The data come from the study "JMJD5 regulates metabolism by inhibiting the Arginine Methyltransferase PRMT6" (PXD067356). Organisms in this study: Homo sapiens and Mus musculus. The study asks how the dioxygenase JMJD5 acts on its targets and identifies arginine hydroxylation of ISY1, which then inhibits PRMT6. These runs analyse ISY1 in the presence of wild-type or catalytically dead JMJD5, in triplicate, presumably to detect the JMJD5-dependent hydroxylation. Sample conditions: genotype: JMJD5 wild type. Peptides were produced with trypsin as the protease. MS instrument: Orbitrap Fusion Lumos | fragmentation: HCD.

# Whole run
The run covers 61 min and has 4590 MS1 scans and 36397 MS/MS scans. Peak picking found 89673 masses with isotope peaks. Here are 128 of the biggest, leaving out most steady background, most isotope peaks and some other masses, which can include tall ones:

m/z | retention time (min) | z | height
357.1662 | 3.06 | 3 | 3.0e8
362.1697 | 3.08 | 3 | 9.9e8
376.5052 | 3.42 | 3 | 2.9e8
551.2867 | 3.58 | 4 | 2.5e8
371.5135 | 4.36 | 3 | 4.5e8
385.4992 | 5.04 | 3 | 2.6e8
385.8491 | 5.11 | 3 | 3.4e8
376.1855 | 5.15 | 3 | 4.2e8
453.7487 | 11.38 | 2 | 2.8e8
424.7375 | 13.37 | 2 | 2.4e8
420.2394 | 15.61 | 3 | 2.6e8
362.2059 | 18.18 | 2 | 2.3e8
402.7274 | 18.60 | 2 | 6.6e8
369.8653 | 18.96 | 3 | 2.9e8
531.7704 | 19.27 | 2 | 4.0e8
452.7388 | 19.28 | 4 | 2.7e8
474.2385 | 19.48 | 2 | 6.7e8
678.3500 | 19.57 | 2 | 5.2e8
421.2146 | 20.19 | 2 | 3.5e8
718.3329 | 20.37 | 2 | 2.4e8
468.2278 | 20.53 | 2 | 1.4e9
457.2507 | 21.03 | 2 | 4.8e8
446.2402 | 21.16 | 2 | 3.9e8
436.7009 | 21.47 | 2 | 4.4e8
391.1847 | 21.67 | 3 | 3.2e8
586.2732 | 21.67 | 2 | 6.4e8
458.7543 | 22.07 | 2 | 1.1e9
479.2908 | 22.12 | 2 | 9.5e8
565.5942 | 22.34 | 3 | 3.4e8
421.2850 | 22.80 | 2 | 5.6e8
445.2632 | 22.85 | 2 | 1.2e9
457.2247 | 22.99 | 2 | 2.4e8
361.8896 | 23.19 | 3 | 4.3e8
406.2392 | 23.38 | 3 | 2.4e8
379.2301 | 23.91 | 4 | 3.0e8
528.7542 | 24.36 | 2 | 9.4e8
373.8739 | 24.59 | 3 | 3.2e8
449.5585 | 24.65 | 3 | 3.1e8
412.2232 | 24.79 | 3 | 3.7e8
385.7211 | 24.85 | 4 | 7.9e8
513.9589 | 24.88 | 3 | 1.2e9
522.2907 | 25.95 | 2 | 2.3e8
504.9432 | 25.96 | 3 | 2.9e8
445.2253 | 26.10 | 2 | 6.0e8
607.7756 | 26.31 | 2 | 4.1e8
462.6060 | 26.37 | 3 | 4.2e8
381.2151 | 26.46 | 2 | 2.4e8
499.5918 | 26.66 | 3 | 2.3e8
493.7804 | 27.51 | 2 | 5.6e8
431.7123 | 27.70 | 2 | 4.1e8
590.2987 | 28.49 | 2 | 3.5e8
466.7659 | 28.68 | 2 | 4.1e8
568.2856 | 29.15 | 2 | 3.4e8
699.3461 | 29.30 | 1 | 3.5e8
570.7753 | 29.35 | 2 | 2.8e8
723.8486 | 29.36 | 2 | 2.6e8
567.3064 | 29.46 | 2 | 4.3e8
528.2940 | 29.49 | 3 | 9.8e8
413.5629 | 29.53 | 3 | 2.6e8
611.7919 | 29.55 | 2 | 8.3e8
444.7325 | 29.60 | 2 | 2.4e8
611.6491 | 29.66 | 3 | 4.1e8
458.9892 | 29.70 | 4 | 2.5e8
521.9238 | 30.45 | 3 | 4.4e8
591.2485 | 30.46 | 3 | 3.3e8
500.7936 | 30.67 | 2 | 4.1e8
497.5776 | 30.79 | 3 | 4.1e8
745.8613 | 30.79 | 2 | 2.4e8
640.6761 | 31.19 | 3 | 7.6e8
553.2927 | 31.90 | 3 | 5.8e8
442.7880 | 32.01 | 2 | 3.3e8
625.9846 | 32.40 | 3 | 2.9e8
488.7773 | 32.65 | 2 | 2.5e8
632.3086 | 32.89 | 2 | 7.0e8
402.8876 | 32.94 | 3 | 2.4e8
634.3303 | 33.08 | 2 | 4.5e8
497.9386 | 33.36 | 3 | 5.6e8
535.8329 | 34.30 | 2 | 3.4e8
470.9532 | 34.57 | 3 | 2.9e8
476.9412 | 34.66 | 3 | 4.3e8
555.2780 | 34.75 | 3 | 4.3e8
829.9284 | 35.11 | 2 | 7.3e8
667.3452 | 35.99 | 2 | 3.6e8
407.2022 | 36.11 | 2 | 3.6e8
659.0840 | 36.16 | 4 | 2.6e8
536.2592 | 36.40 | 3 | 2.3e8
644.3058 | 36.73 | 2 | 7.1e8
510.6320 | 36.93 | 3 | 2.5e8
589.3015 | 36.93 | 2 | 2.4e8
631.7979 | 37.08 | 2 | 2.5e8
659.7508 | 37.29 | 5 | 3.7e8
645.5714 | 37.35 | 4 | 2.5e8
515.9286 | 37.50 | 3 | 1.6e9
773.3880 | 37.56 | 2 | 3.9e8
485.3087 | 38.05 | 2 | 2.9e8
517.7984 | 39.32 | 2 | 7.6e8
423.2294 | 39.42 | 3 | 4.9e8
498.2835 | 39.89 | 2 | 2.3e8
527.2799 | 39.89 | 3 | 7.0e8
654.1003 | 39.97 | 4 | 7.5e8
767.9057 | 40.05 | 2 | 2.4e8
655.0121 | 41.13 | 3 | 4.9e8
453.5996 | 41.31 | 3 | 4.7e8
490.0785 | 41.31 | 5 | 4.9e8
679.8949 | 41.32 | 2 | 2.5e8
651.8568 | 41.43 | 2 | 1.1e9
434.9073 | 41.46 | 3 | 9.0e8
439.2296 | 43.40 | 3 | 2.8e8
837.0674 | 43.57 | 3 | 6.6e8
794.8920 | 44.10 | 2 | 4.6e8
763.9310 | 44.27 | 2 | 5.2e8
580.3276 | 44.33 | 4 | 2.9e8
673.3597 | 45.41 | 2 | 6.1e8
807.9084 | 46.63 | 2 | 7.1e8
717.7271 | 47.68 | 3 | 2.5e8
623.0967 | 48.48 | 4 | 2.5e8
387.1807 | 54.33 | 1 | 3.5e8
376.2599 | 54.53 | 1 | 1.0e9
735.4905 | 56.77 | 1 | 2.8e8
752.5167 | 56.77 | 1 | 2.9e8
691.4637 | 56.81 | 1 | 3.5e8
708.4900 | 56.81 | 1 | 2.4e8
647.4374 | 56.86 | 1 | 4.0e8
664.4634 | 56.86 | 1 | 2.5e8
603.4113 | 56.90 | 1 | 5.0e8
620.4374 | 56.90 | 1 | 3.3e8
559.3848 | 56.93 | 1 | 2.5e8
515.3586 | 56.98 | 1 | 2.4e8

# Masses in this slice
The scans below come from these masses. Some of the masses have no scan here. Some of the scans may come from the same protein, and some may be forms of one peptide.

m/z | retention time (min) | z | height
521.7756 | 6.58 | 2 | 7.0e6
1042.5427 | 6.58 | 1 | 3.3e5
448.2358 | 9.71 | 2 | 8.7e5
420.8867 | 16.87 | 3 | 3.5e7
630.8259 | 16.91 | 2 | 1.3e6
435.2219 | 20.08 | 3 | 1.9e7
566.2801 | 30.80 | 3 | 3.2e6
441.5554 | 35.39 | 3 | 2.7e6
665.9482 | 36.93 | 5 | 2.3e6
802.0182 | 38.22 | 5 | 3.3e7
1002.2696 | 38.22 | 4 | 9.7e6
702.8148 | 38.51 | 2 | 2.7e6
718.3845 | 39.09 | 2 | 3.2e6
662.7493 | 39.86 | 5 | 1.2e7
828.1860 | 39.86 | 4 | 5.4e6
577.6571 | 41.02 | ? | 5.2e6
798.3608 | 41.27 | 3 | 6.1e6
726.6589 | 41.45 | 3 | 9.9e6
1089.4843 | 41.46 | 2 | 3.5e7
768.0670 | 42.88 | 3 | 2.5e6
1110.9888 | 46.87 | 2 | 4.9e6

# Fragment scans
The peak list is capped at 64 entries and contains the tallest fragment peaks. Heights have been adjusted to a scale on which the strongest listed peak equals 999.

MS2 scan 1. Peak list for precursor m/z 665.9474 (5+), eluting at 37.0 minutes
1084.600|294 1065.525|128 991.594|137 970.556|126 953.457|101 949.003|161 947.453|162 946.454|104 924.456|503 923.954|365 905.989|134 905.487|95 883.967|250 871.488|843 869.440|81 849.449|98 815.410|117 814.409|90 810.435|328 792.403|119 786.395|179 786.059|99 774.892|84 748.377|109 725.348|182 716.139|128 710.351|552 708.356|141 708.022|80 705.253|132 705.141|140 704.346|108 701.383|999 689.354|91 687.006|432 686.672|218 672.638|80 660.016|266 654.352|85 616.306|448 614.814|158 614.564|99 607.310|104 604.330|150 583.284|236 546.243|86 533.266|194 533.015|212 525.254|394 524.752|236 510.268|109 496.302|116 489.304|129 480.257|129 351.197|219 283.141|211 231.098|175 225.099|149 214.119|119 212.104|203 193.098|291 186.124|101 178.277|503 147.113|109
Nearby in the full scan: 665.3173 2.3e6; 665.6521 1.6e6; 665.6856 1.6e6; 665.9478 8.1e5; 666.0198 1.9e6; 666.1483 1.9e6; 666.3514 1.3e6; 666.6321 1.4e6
Fragment matches:
y1+ 147.113
y4+ 489.304
y5+ 604.330
y6+ 701.383
y6++ 351.197
y8+ 871.488
y9+ 970.556
y10+ 1084.600
b2+ 225.099
b5+ 546.243
b16+++ 583.284
b17++ 923.954
b17+++ 616.306
b19+++ 686.672
b20+++ 710.351
b22+++ 786.059
internal PNA 283.141
internal PNALN 510.268
b19+++ isotope 687.006
b22+++ isotope 786.395
b17++ isotope 924.456
Top hit: HSPSHPVGPKPHLDNM(ox)VPNALNVGLPDLQTK
Posterior probability: 90%
Other candidates: none close
Protein: Trinucleotide repeat-containing gene 6B protein (TNRC6B, Q9UPQ9)

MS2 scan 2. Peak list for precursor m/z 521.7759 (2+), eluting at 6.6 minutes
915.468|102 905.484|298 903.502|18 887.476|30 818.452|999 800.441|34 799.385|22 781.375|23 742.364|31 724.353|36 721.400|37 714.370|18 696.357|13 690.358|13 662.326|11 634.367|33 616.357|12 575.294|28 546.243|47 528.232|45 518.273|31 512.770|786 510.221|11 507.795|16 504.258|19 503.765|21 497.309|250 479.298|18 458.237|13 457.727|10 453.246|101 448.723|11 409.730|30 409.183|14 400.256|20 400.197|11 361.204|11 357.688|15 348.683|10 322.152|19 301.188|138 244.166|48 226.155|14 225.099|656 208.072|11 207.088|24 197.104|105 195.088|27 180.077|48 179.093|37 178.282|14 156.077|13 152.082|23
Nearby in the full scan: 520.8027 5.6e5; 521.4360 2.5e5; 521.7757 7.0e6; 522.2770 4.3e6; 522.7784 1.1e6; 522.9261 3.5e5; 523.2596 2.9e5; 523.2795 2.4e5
Fragment matches:
y2+ 244.166
y3+ 301.188
y4+ 400.256
y5+ 497.309
y6+ 634.367
y7+ 721.400
y7++ 361.204
y8+ 818.452
y8++ 409.730
y9+ 905.484
y9++ 453.246
b2+ 225.099
b3+ 322.152
b4+ 409.183
b5+ 546.243
b7+ 742.364
b8+ 799.385
b8++ 400.197
b9++ 448.723
y2-H2O+ 226.155
y8-H2O+ 800.441
y9-H2O+ 887.476
b2-H2O+ 207.088
b5-H2O+ 528.232
b7-H2O+ 724.353
b8-H2O+ 781.375
a2+ 197.104
a7+ 714.370
precursor-H2O++ 512.770
internal PSHPV 518.273
internal PSHPVG 575.294
Top hit: HSPSHPVGPK
Posterior probability: 99%
Other candidates: none close
Protein: Trinucleotide repeat-containing gene 6B protein (TNRC6B, Q9UPQ9)

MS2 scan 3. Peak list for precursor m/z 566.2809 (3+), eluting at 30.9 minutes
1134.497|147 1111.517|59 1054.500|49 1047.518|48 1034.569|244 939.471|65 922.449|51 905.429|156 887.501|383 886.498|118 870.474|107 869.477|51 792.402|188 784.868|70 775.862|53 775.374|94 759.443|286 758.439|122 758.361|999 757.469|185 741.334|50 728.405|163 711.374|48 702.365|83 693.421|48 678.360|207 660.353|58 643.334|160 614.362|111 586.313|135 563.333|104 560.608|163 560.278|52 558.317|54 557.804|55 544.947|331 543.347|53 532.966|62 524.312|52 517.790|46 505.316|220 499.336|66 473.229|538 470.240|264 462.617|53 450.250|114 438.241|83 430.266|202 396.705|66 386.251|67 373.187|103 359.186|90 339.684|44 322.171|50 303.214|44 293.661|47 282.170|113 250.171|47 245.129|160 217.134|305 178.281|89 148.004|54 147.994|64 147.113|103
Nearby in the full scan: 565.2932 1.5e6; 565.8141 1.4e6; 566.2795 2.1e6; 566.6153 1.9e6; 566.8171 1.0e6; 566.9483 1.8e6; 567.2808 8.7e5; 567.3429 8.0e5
Fragment matches:
y1+ 147.113
y2+ 303.214
y3+ 450.250
y4+ 563.333
y4++ 282.170
y5+ 678.360
y5++ 339.684
y6+ 792.402
y6++ 396.705
y7+ 939.471
y7++ 470.240
y8+ 1054.500
y9+ 1111.517
b3+ 359.186
b4+ 473.229
b5+ 586.313
b5++ 293.661
b6+ 643.334
b6++ 322.171
b7+ 758.361
b8+ 905.429
b10+ 1134.497
b13++ 775.862
y3-CH4SO+ 386.251
y4-CH4SO+ 499.336
y4-CH4SO++ 250.171
y5-CH4SO+ 614.362
y5-H2O+ 660.353
y6-CH4SO+ 728.405
y6-NH3+ 775.374
y7-NH3+ 922.449
y7-CH4SO++ 438.241
y9-CH4SO+ 1047.518
b7-NH3+ 741.334
a5+ 558.317
precursor-CH4SO+++ 544.947
precursor-H2O+++ 560.278
precursor-NH3+++ 560.608
Top hit: RAMNLGDFNDIM(ox)RK
Posterior probability: 99%
Other candidates: none close
Protein: Trinucleotide repeat-containing gene 6B protein (TNRC6B, Q9UPQ9)

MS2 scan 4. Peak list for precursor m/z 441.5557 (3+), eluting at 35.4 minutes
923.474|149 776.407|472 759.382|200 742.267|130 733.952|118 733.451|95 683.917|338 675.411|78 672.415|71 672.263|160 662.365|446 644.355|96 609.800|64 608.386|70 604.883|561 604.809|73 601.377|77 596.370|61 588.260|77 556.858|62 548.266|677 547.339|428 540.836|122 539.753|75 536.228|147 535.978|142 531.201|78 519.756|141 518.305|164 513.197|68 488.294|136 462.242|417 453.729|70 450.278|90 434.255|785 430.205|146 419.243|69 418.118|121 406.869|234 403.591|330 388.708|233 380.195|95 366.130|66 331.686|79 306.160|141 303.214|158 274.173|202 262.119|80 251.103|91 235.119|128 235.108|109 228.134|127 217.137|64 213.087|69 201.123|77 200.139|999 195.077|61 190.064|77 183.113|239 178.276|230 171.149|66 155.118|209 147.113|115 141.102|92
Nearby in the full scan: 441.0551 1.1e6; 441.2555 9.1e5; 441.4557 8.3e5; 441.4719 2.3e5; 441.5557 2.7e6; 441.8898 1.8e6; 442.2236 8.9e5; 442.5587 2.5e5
Fragment matches:
y1+ 147.113
y2+ 303.214
y3+ 434.255
y4+ 547.339
y4++ 274.173
y5+ 662.365
y5++ 331.686
y6+ 776.407
y6++ 388.708
y7+ 923.474
y7++ 462.242
y8++ 519.756
y9++ 548.266
y10++ 604.809
b2+ 228.134
y5-H2O+ 644.355
y6-NH3+ 759.382
y6-NH3++ 380.195
y7-NH3++ 453.729
y9-NH3++ 539.753
a2+ 200.139
internal FN 262.119
Top hit: NLGDFNDIMRK
Posterior probability: 99%
Other candidates: none close
Protein: Trinucleotide repeat-containing gene 6B protein (TNRC6B, Q9UPQ9)

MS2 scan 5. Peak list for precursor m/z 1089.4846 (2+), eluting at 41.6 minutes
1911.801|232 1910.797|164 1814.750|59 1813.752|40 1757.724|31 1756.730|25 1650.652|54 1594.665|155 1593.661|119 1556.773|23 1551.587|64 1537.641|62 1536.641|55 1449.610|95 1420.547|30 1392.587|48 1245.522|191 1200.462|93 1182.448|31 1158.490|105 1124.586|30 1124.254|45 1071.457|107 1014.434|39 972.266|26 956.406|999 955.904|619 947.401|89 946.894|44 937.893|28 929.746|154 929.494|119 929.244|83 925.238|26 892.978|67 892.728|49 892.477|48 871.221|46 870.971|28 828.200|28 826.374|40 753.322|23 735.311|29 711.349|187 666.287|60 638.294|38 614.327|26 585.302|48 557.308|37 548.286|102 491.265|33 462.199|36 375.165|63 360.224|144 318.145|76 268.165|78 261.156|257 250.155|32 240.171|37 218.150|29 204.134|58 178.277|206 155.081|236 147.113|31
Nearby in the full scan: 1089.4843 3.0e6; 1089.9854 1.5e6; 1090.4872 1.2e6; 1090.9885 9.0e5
Fragment matches:
y1+ 147.113
y2+ 204.134
y3+ 261.156
y4+ 360.224
y5+ 491.265
y6+ 548.286
y7+ 711.349
y8+ 826.374
y10+ 1014.434
y11+ 1071.457
y12+ 1158.490
y13+ 1245.522
y14+ 1392.587
y15+ 1449.610
y16+ 1536.641
y17+ 1593.661
y18+ 1756.730
y19+ 1813.752
y20+ 1910.797
y20++ 955.904
b2+ 155.081
b3+ 268.165
b6+ 585.302
y20-H2O++ 946.894
b3-H2O+ 250.155
a3+ 240.171
a6+ 557.308
internal PGY 318.145
internal PGYG 375.165
internal PGYGS 462.199
y20-H2O++ isotope 947.401
y20++ isotope 956.406
y16+ isotope 1537.641
y17+ isotope 1594.665
y18+ isotope 1757.724
y19+ isotope 1814.750
y20+ isotope 1911.801
Top hit: GPIPGYGSGFSSGGMDYGMVGGK
Posterior probability: 99%
Other candidates: none close
Protein: Trinucleotide repeat-containing gene 6B protein (TNRC6B, Q9UPQ9)

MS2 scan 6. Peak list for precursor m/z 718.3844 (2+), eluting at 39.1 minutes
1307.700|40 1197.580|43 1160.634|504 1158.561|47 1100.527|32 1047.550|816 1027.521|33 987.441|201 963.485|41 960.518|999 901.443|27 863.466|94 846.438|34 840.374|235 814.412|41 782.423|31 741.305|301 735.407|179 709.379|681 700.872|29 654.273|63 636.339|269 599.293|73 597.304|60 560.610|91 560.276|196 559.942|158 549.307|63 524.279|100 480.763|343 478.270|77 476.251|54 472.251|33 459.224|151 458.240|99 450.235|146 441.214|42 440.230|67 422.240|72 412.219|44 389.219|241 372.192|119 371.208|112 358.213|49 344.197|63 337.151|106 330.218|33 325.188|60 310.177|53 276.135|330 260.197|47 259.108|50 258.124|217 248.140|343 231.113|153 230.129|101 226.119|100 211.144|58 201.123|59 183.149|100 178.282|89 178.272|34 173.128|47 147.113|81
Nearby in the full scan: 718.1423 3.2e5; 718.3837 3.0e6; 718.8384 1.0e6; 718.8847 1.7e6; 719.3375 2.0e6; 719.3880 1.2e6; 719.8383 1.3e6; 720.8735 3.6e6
Fragment matches:
y1+ 147.113
y2+ 260.197
y4+ 478.270
y5+ 549.307
y6+ 636.339
y7+ 735.407
y8+ 863.466
y9+ 960.518
y9++ 480.763
y10+ 1047.550
y10++ 524.279
y11+ 1160.634
y12+ 1307.700
b2+ 276.135
b3+ 389.219
b4+ 476.251
y8-NH3+ 846.438
y9-NH3++ 472.251
b2-H2O+ 258.124
b2-NH3+ 259.108
b3-H2O+ 371.208
b3-NH3+ 372.192
b4-H2O+ 458.240
b4-NH3+ 459.224
b7-H2O+ 782.423
b10-H2O+ 1027.521
b11-H2O+ 1158.561
a2+ 248.140
precursor-H2O++ 709.379
internal IS-CO 173.128
internal IS 201.123
internal PQ 226.119
internal PQV 325.188
internal SPQV 412.219
Top hit: QFISPQVSASMLK
Posterior probability: 99%
Other candidates: none close
Protein: Trinucleotide repeat-containing gene 6B protein (TNRC6B, Q9UPQ9)

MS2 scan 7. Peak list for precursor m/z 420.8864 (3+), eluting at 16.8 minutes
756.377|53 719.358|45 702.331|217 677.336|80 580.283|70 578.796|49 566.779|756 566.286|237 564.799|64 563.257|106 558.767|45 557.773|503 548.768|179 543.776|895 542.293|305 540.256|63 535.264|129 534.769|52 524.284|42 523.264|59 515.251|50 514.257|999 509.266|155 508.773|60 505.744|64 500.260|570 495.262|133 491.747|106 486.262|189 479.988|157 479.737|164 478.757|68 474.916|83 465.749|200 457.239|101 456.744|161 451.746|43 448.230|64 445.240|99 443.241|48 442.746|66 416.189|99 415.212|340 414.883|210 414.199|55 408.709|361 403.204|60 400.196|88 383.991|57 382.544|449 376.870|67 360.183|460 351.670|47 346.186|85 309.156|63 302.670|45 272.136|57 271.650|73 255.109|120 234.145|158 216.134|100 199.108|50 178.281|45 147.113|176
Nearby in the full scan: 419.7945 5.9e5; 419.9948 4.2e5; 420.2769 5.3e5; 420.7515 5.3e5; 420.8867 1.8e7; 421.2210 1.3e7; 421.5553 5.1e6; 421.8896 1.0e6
Fragment matches:
y1+ 147.113
y2+ 234.145
y4+ 445.240
y5+ 542.293
y5++ 271.650
y8++ 451.746
y9++ 495.262
y10+++ 382.544
b2+ 272.136
b4+ 416.189
b5+ 563.257
b6+ 719.358
b6++ 360.183
b7++ 408.709
b8++ 457.239
b9++ 514.257
b10++ 557.773
y2-H2O+ 216.134
y5-H2O+ 524.284
y9-H2O++ 486.262
y10-NH3++ 564.799
b2-NH3+ 255.109
b6-NH3+ 702.331
b6-NH3++ 351.670
b7-NH3++ 400.196
b8-H2O++ 448.230
b9-NH3++ 505.744
b10-H2O++ 548.768
a5+ 535.264
precursor-H2O+++ 414.883
precursor-NH3+++ 415.212
internal PPN 309.156
Top hit: DRSGFRPPNSK
Posterior probability: 99%
Other candidates: none close
Protein: Trinucleotide repeat-containing gene 6B protein (TNRC6B, Q9UPQ9)

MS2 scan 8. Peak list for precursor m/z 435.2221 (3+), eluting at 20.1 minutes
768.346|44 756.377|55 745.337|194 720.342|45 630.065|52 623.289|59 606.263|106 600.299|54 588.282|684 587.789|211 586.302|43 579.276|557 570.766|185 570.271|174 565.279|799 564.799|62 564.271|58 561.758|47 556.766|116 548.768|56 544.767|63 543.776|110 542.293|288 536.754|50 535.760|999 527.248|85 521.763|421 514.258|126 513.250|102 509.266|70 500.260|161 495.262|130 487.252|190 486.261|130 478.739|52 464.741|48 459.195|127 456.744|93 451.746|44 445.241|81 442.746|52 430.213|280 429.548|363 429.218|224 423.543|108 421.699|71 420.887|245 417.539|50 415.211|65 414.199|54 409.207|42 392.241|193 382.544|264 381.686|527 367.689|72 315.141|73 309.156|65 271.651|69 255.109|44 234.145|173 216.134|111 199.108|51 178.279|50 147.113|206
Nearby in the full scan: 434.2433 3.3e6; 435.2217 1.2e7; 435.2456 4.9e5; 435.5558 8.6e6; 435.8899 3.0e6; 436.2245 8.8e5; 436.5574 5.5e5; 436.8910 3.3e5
Against scan 7, this peptide measures about 43.01 Da heavier. Shared peaks include that scan's y1+, y2+, y4+, y5+, y5++, y8++, y9++ and y10+++. Moved by the same mass, divided by the ion's charge: scan 7's b2+ to 315.141, b4+ to 459.195, b5+ to 606.263, b6++ to 381.686, b7++ to 430.213.
Fragment matches:
y1+ 147.113
y2+ 234.145
y4+ 445.241
y5+ 542.293
y5++ 271.651
y8++ 451.746
y9++ 495.262
y10+++ 382.544
b2+ 315.141
b4+ 459.195
b5+ 606.263
b6++ 381.686
b7++ 430.213
b8++ 478.739
b9++ 535.760
b10++ 579.276
y2-H2O+ 216.134
y9-H2O++ 486.261
y10-NH3++ 564.799
b6-NH3+ 745.337
b7-NH3++ 421.699
b9-NH3++ 527.248
b10-H2O++ 570.271
b10-NH3++ 570.766
precursor-H2O+++ 429.218
precursor-NH3+++ 429.548
internal PPN 309.156
Top hit: (carb)-DRSGFRPPNSK
Posterior probability: 80%
Other candidates: none close
Protein: Trinucleotide repeat-containing gene 6B protein (TNRC6B, Q9UPQ9), if the peptide is right

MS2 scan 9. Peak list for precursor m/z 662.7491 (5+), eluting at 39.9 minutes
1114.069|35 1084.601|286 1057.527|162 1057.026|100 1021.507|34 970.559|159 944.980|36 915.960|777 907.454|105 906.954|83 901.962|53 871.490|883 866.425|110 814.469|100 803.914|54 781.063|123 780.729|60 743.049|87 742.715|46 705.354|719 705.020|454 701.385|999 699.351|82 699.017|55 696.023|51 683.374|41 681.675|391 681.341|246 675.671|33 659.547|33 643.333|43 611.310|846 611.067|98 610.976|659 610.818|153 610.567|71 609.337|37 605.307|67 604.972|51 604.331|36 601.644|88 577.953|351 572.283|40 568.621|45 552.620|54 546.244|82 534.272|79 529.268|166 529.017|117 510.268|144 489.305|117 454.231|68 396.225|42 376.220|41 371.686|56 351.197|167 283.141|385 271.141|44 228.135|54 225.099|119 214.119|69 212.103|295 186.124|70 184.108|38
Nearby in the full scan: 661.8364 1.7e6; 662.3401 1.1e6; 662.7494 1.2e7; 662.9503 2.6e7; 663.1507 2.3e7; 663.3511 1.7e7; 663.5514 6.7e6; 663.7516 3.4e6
Compared with scan 1, the neutral mass is about 15.99 Da lighter. Recurring here: that scan's b5+, y4+, y5+, y6+, y6++, y8+, y9+ and y10+. Moved by the same mass, divided by the ion's charge: scan 1's b16+++ to 577.953, b17++ to 915.960, b17+++ to 610.976, b19+++ to 681.341, b20+++ to 705.020.
Fragment matches:
y3+ 376.220
y4+ 489.305
y5+ 604.331
y6+ 701.385
y6++ 351.197
y7+ 814.469
y8+ 871.490
y9+ 970.559
y10+ 1084.601
b2+ 225.099
b5+ 546.244
b7++ 371.686
b15+++ 534.272
b16++ 866.425
b16+++ 577.953
b17++ 915.960
b17+++ 610.976
b18+++ 643.333
b19++ 1021.507
b19+++ 681.341
b20++ 1057.026
b20+++ 705.020
b21+++ 742.715
b22+++ 780.729
y6-H2O+ 683.374
b17-H2O++ 906.954
b17-NH3++ 907.454
internal PN-CO 184.108
internal NV-CO 186.124
internal PN 212.103
internal NV 214.119
internal LN 228.135
internal NVG 271.141
internal PNA 283.141
internal PNAL 396.225
internal PDLQ 454.231
internal PNALN 510.268
internal PNALNV 609.337
b17+++ isotope 611.310
b19+++ isotope 681.675
b20+++ isotope 705.354
b21+++ isotope 743.049
b22+++ isotope 781.063
b20++ isotope 1057.527
Top hit: HSPSHPVGPKPHLDNMVPNALNVGLPDLQTK
Posterior probability: 99%
Other candidates: none close
Protein: Trinucleotide repeat-containing gene 6B protein (TNRC6B, Q9UPQ9)

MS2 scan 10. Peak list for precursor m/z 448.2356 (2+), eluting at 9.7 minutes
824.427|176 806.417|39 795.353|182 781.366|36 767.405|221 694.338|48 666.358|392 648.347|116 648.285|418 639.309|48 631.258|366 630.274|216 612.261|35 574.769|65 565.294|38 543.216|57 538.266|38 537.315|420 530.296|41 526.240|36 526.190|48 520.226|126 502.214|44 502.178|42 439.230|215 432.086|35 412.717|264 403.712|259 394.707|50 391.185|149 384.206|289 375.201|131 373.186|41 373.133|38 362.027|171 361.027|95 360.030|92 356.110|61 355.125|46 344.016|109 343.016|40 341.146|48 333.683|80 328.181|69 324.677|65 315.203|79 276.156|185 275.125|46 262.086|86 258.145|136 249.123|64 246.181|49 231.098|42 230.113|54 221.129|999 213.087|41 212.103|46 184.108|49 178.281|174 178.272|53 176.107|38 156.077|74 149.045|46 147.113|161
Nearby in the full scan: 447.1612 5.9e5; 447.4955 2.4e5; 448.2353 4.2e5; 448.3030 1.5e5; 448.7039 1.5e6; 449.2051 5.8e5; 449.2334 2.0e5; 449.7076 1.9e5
Fragment matches:
y1+ 147.113
y4+ 537.315
y5+ 666.358
y5++ 333.683
y6+ 767.405
y6++ 384.206
y7+ 824.427
y7++ 412.717
b3+ 230.113
y5-H2O+ 648.347
y5-H2O++ 324.677
y6-H2O++ 375.201
y7-H2O+ 806.417
y7-H2O++ 403.712
b3-H2O+ 212.103
b4-H2O+ 341.146
precursor-H2O++ 439.230
internal ESR 373.186
Top hit: AGTESRFK
Posterior probability: 99%
Other candidates: none close
Protein: Trinucleotide repeat-containing gene 6B protein (TNRC6B, Q9UPQ9)

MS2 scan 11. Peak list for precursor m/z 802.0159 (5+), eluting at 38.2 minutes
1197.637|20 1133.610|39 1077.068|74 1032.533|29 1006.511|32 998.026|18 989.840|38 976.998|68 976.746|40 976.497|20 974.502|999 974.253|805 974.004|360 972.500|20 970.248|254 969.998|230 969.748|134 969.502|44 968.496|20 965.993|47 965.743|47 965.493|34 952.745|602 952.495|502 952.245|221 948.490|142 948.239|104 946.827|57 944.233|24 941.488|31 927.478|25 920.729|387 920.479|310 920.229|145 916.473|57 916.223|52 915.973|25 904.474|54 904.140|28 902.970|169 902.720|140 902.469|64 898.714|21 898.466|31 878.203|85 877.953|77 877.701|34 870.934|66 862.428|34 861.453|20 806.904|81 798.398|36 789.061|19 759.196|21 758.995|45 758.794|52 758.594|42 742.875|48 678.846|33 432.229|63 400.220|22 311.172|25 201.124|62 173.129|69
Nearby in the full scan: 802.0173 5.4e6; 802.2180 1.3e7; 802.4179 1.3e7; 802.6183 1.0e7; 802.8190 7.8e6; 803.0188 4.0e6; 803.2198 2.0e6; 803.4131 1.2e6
Fragment matches:
y4+ 432.229
y8+ 972.500
y11++ 678.846
y12++ 742.875
y13++ 806.904
y14++ 870.934
y15++ 927.478
y17++ 1006.511
y22+++ 861.453
y23+++ 904.140
y24+++ 946.827
y25+++ 989.840
y26+++ 1032.533
b2+ 201.124
b4+ 400.220
b17++ 998.026
b19++ 1077.068
b20++ 1133.610
b21++ 1197.637
b25+++ 969.502
y13-NH3++ 798.398
y14-NH3++ 862.428
b3-H2O+ 311.172
a2+ 173.129
y23+++ isotope 904.474
Top hit: ISQAVRQQQEQQLARMVSALQQQQQQQQRQPGMK
Posterior probability: 99%
Other candidates: none close
Protein: Trinucleotide repeat-containing gene 6B protein (TNRC6B, Q9UPQ9)

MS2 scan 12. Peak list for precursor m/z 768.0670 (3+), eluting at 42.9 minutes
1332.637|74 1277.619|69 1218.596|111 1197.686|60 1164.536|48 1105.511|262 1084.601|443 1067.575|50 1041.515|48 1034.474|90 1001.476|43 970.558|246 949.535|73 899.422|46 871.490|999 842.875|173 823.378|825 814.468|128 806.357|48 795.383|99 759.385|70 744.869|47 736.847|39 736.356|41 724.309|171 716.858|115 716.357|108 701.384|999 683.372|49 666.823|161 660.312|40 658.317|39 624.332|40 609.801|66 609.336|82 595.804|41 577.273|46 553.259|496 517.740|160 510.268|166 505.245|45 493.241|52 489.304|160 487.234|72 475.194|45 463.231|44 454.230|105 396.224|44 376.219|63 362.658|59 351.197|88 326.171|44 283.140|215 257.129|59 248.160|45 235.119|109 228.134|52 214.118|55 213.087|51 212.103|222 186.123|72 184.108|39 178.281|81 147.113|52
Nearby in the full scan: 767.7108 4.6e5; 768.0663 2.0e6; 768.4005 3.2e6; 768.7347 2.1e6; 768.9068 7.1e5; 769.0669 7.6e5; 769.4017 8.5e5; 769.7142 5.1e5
Relative to scan 1, this peptide measures about 1023.52 Da lighter. The peaks in common include scan 1's y1+, y4+, y6+, y6++, y8+, y9+ and y10+.
Fragment matches:
y1+ 147.113
y2+ 248.160
y3+ 376.219
y4+ 489.304
y6+ 701.384
y6++ 351.197
y7+ 814.468
y8+ 871.490
y9+ 970.558
y10+ 1084.601
y11+ 1197.686
b2+ 235.119
b4+ 463.231
b5+ 577.273
b6+ 724.309
b6++ 362.658
b7+ 823.378
b9+ 1034.474
b9++ 517.740
b10+ 1105.511
b10++ 553.259
b11+ 1218.596
b11++ 609.801
b12+ 1332.637
b12++ 666.823
b13++ 716.357
b14++ 744.869
y6-H2O+ 683.372
y10-NH3+ 1067.575
b6-CH4SO+ 660.312
b7-NH3+ 806.357
b10-CH4SO+ 1041.515
b14-NH3++ 736.356
a7+ 795.383
internal PN-CO 184.108
internal NV-CO 186.123
internal PN 212.103
internal PD 213.087
internal NV 214.118
internal LN 228.134
internal PNA 283.140
internal LPD 326.171
internal PNAL 396.224
internal PDLQ 454.230
internal PNALN 510.268
internal PNALNV 609.336
b13++ isotope 716.858
Top hit: PHLDNM(ox)VPNALNVGLPDLQTK
Posterior probability: 99%
Other candidates: none close
Protein: Trinucleotide repeat-containing gene 6B protein (TNRC6B, Q9UPQ9)

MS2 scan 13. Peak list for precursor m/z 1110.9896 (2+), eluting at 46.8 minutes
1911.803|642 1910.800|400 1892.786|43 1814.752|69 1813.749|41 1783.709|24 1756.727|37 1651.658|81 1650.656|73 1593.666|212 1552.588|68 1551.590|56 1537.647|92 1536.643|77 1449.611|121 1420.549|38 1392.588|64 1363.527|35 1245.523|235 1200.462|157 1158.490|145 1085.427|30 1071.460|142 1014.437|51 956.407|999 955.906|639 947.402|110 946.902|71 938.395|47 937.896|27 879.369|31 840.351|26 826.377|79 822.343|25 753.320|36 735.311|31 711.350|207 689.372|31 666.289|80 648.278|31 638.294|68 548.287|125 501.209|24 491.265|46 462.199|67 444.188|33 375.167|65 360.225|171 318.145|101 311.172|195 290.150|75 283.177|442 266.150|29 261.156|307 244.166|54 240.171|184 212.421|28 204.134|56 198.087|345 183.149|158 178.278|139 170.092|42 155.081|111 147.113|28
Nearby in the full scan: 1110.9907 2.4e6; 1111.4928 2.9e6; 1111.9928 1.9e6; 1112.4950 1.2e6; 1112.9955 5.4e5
Against scan 5, the neutral mass is about 43.01 Da heavier. Shared peaks include that scan's y14+, y15+, y16+, y17+, y18+, y19+, y20+ and y20++. Shifted by that mass: that scan's b2+ to 198.087, b3+ to 311.172.
Fragment matches:
y1+ 147.113
y2+ 204.134
y3+ 261.156
y4+ 360.225
y5+ 491.265
y6+ 548.287
y7+ 711.350
y8+ 826.377
y10+ 1014.437
y11+ 1071.460
y12+ 1158.490
y13+ 1245.523
y14+ 1392.588
y15+ 1449.611
y16+ 1536.643
y17+ 1593.666
y18+ 1756.727
y19+ 1813.749
y20+ 1910.800
y20++ 955.906
b2+ 198.087
b3+ 311.172
y20-H2O+ 1892.786
y20-H2O++ 946.902
a2+ 170.092
a3+ 283.177
internal PG 155.081
internal PGY 318.145
internal PGYG 375.167
internal PGYGS 462.199
y20-H2O++ isotope 947.402
y20++ isotope 956.407
y16+ isotope 1537.647
y19+ isotope 1814.752
y20+ isotope 1911.803
Top hit: (carb)-GPIPGYGSGFSSGGMDYGMVGGK
Posterior probability: 85%
Other candidates: none close
Protein: Trinucleotide repeat-containing gene 6B protein (TNRC6B, Q9UPQ9)

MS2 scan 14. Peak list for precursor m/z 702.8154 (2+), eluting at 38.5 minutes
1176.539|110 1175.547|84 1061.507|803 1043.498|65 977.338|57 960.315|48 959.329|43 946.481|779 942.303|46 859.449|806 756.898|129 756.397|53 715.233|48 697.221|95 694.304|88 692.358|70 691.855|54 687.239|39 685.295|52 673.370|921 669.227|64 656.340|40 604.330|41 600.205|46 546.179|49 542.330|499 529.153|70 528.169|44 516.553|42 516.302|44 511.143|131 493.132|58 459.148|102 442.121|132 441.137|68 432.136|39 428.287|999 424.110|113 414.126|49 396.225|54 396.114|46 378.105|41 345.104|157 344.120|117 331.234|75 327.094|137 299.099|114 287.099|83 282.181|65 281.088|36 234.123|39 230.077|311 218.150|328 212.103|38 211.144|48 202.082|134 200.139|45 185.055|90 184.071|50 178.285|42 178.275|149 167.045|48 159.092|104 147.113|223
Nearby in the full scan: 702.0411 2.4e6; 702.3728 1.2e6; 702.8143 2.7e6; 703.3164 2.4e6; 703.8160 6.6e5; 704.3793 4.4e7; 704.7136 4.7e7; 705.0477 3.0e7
Fragment matches:
y1+ 147.113
y2+ 218.150
y3+ 331.234
y4+ 428.287
y5+ 542.330
y6+ 673.370
y7+ 859.449
y8+ 946.481
y9+ 1061.507
y10+ 1175.547
b3+ 230.077
b4+ 344.120
b5+ 459.148
b6+ 546.179
b9+ 977.338
y2-H2O+ 200.139
y6-NH3+ 656.340
y9-H2O+ 1043.498
b4-NH3+ 327.094
b5-H2O+ 441.137
b5-NH3+ 442.121
b6-H2O+ 528.169
b6-NH3+ 529.153
b7-NH3+ 715.233
b9-H2O+ 959.329
b9-NH3+ 960.315
a3+ 202.082
precursor-NH3++ 694.304
internal PL 211.144
internal NP 212.103
internal PLA 282.181
internal GN(deam)N 287.099
internal N(deam)ND 345.104
internal NPLA 396.225
internal N(deam)NDS 432.136
Imm-W 159.092
Top hit: GGN(deam)NDSWMNPLAK
Posterior probability: 90%
Other candidates: none close
Protein: Trinucleotide repeat-containing gene 6B protein (TNRC6B, Q9UPQ9)

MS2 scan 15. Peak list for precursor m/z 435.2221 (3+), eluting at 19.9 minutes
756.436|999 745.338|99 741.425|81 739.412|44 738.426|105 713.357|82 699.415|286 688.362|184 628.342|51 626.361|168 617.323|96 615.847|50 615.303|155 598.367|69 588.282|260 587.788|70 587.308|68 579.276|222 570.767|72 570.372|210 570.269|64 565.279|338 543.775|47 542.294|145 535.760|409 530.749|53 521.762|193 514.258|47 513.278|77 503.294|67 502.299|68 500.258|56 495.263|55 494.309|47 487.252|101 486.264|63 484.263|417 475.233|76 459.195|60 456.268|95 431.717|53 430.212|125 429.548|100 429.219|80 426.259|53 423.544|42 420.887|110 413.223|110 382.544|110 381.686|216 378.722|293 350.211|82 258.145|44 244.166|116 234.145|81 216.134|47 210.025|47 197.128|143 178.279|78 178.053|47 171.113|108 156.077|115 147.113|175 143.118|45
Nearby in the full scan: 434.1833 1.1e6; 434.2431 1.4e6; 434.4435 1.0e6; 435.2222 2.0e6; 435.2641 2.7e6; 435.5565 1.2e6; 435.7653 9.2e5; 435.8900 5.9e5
Compared with scan 7, this peptide measures about 43.01 Da heavier. Recurring here: that scan's y1+, y2+, y5+, y9++ and y10+++. Moved by the same mass, divided by the ion's charge: scan 7's b4+ to 459.195, b6++ to 381.686, b7++ to 430.212, b9++ to 535.760, b10++ to 579.276.
Fragment matches:
y1+ 147.113
y2+ 234.145
y5+ 542.294
y9++ 495.263
y10+++ 382.544
b4+ 459.195
b6++ 381.686
b7++ 430.212
b9++ 535.760
b10++ 579.276
y2-H2O+ 216.134
b6-NH3+ 745.338
b10-H2O++ 570.269
b10-NH3++ 570.767
precursor-H2O+++ 429.219
precursor-NH3+++ 429.548
Top hit: (carb)-DRSGFRPPNSK
Posterior probability: 75%
Other candidates: none close
Protein: Trinucleotide repeat-containing gene 6B protein (TNRC6B, Q9UPQ9), if the peptide is right

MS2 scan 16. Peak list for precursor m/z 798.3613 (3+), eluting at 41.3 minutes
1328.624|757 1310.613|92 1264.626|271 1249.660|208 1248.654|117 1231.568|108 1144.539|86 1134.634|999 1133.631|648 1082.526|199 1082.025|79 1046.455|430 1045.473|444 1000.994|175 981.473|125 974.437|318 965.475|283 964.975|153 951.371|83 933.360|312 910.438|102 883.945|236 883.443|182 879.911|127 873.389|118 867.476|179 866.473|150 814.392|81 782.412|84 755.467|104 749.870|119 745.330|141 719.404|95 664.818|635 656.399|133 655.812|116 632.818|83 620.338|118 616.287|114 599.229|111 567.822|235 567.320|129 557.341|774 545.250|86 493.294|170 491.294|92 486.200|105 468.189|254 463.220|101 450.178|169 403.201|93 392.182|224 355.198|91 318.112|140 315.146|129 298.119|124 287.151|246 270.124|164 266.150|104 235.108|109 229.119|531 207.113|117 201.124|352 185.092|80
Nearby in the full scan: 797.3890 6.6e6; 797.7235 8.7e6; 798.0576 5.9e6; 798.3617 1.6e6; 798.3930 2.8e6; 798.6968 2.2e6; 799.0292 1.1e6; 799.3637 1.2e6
Fragment matches:
y4+ 545.250
y5+ 616.287
y6+ 745.330
y7+ 873.389
y8+ 974.437
y9+ 1045.473
y10+ 1144.539
y11+ 1231.568
y12+ 1328.624
y12++ 664.818
y14++ 749.870
y15++ 814.392
y16++ 879.911
b2+ 315.146
b8+ 951.371
y8-CH4SO+ 910.438
y9-CH4SO+ 981.473
y12-CH4SO+ 1264.626
y12-H2O+ 1310.613
y12-CH4SO++ 632.818
y12-H2O++ 655.812
b2-NH3+ 298.119
b4-NH3+ 486.200
b8-H2O+ 933.360
a2+ 287.151
internal MEG 318.112
internal GLPS 355.198
Top hit: QWTSMMEGLPSVATQEANM(ox)HK isolated at M+1
Posterior probability: 95%
Other candidates: none close
Protein: Trinucleotide repeat-containing gene 6B protein (TNRC6B, Q9UPQ9)

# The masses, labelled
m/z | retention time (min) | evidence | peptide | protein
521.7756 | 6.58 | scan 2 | HSPSHPVGPK | TNRC6B
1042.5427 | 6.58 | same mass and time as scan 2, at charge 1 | HSPSHPVGPK | TNRC6B
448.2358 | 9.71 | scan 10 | AGTESRFK | TNRC6B
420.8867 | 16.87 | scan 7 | DRSGFRPPNSK | TNRC6B
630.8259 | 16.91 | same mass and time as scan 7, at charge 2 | DRSGFRPPNSK | TNRC6B
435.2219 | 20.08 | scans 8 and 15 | (carb)-DRSGFRPPNSK (uncertain) | TNRC6B, if the peptide is right
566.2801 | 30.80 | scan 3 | RAMNLGDFNDIM(ox)RK | TNRC6B
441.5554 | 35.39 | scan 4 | NLGDFNDIMRK | TNRC6B
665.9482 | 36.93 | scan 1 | HSPSHPVGPKPHLDNM(ox)VPNALNVGLPDLQTK | TNRC6B
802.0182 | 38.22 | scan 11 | ISQAVRQQQEQQLARMVSALQQQQQQQQRQPGMK | TNRC6B
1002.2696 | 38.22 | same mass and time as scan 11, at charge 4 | ISQAVRQQQEQQLARMVSALQQQQQQQQRQPGMK | TNRC6B
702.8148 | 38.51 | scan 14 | GGN(deam)NDSWMNPLAK | TNRC6B
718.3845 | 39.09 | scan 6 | QFISPQVSASMLK | TNRC6B
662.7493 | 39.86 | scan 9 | HSPSHPVGPKPHLDNMVPNALNVGLPDLQTK | TNRC6B
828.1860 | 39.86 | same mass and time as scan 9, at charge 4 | HSPSHPVGPKPHLDNMVPNALNVGLPDLQTK | TNRC6B
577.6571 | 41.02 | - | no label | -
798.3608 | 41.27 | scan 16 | QWTSMMEGLPSVATQEANM(ox)HK isolated at M+1 | TNRC6B
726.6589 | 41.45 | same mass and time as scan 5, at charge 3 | GPIPGYGSGFSSGGMDYGMVGGK | TNRC6B
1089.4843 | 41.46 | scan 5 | GPIPGYGSGFSSGGMDYGMVGGK | TNRC6B
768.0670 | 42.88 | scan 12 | PHLDNM(ox)VPNALNVGLPDLQTK | TNRC6B
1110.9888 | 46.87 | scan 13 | (carb)-GPIPGYGSGFSSGGMDYGMVGGK | TNRC6B

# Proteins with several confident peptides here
- Scans 1, 2, 3, 4, 5, 6, 7, 9, 10, 11, 12, 13, 14 and 16: 12 peptides of Trinucleotide repeat-containing gene 6B protein (TNRC6B, Q9UPQ9). These scans cover residues 1052-1064, 1100-1124, 1231-1243, 1301-1388 and 1390-1418 of its 1833 residues. Scans 8 and 15 may belong here too.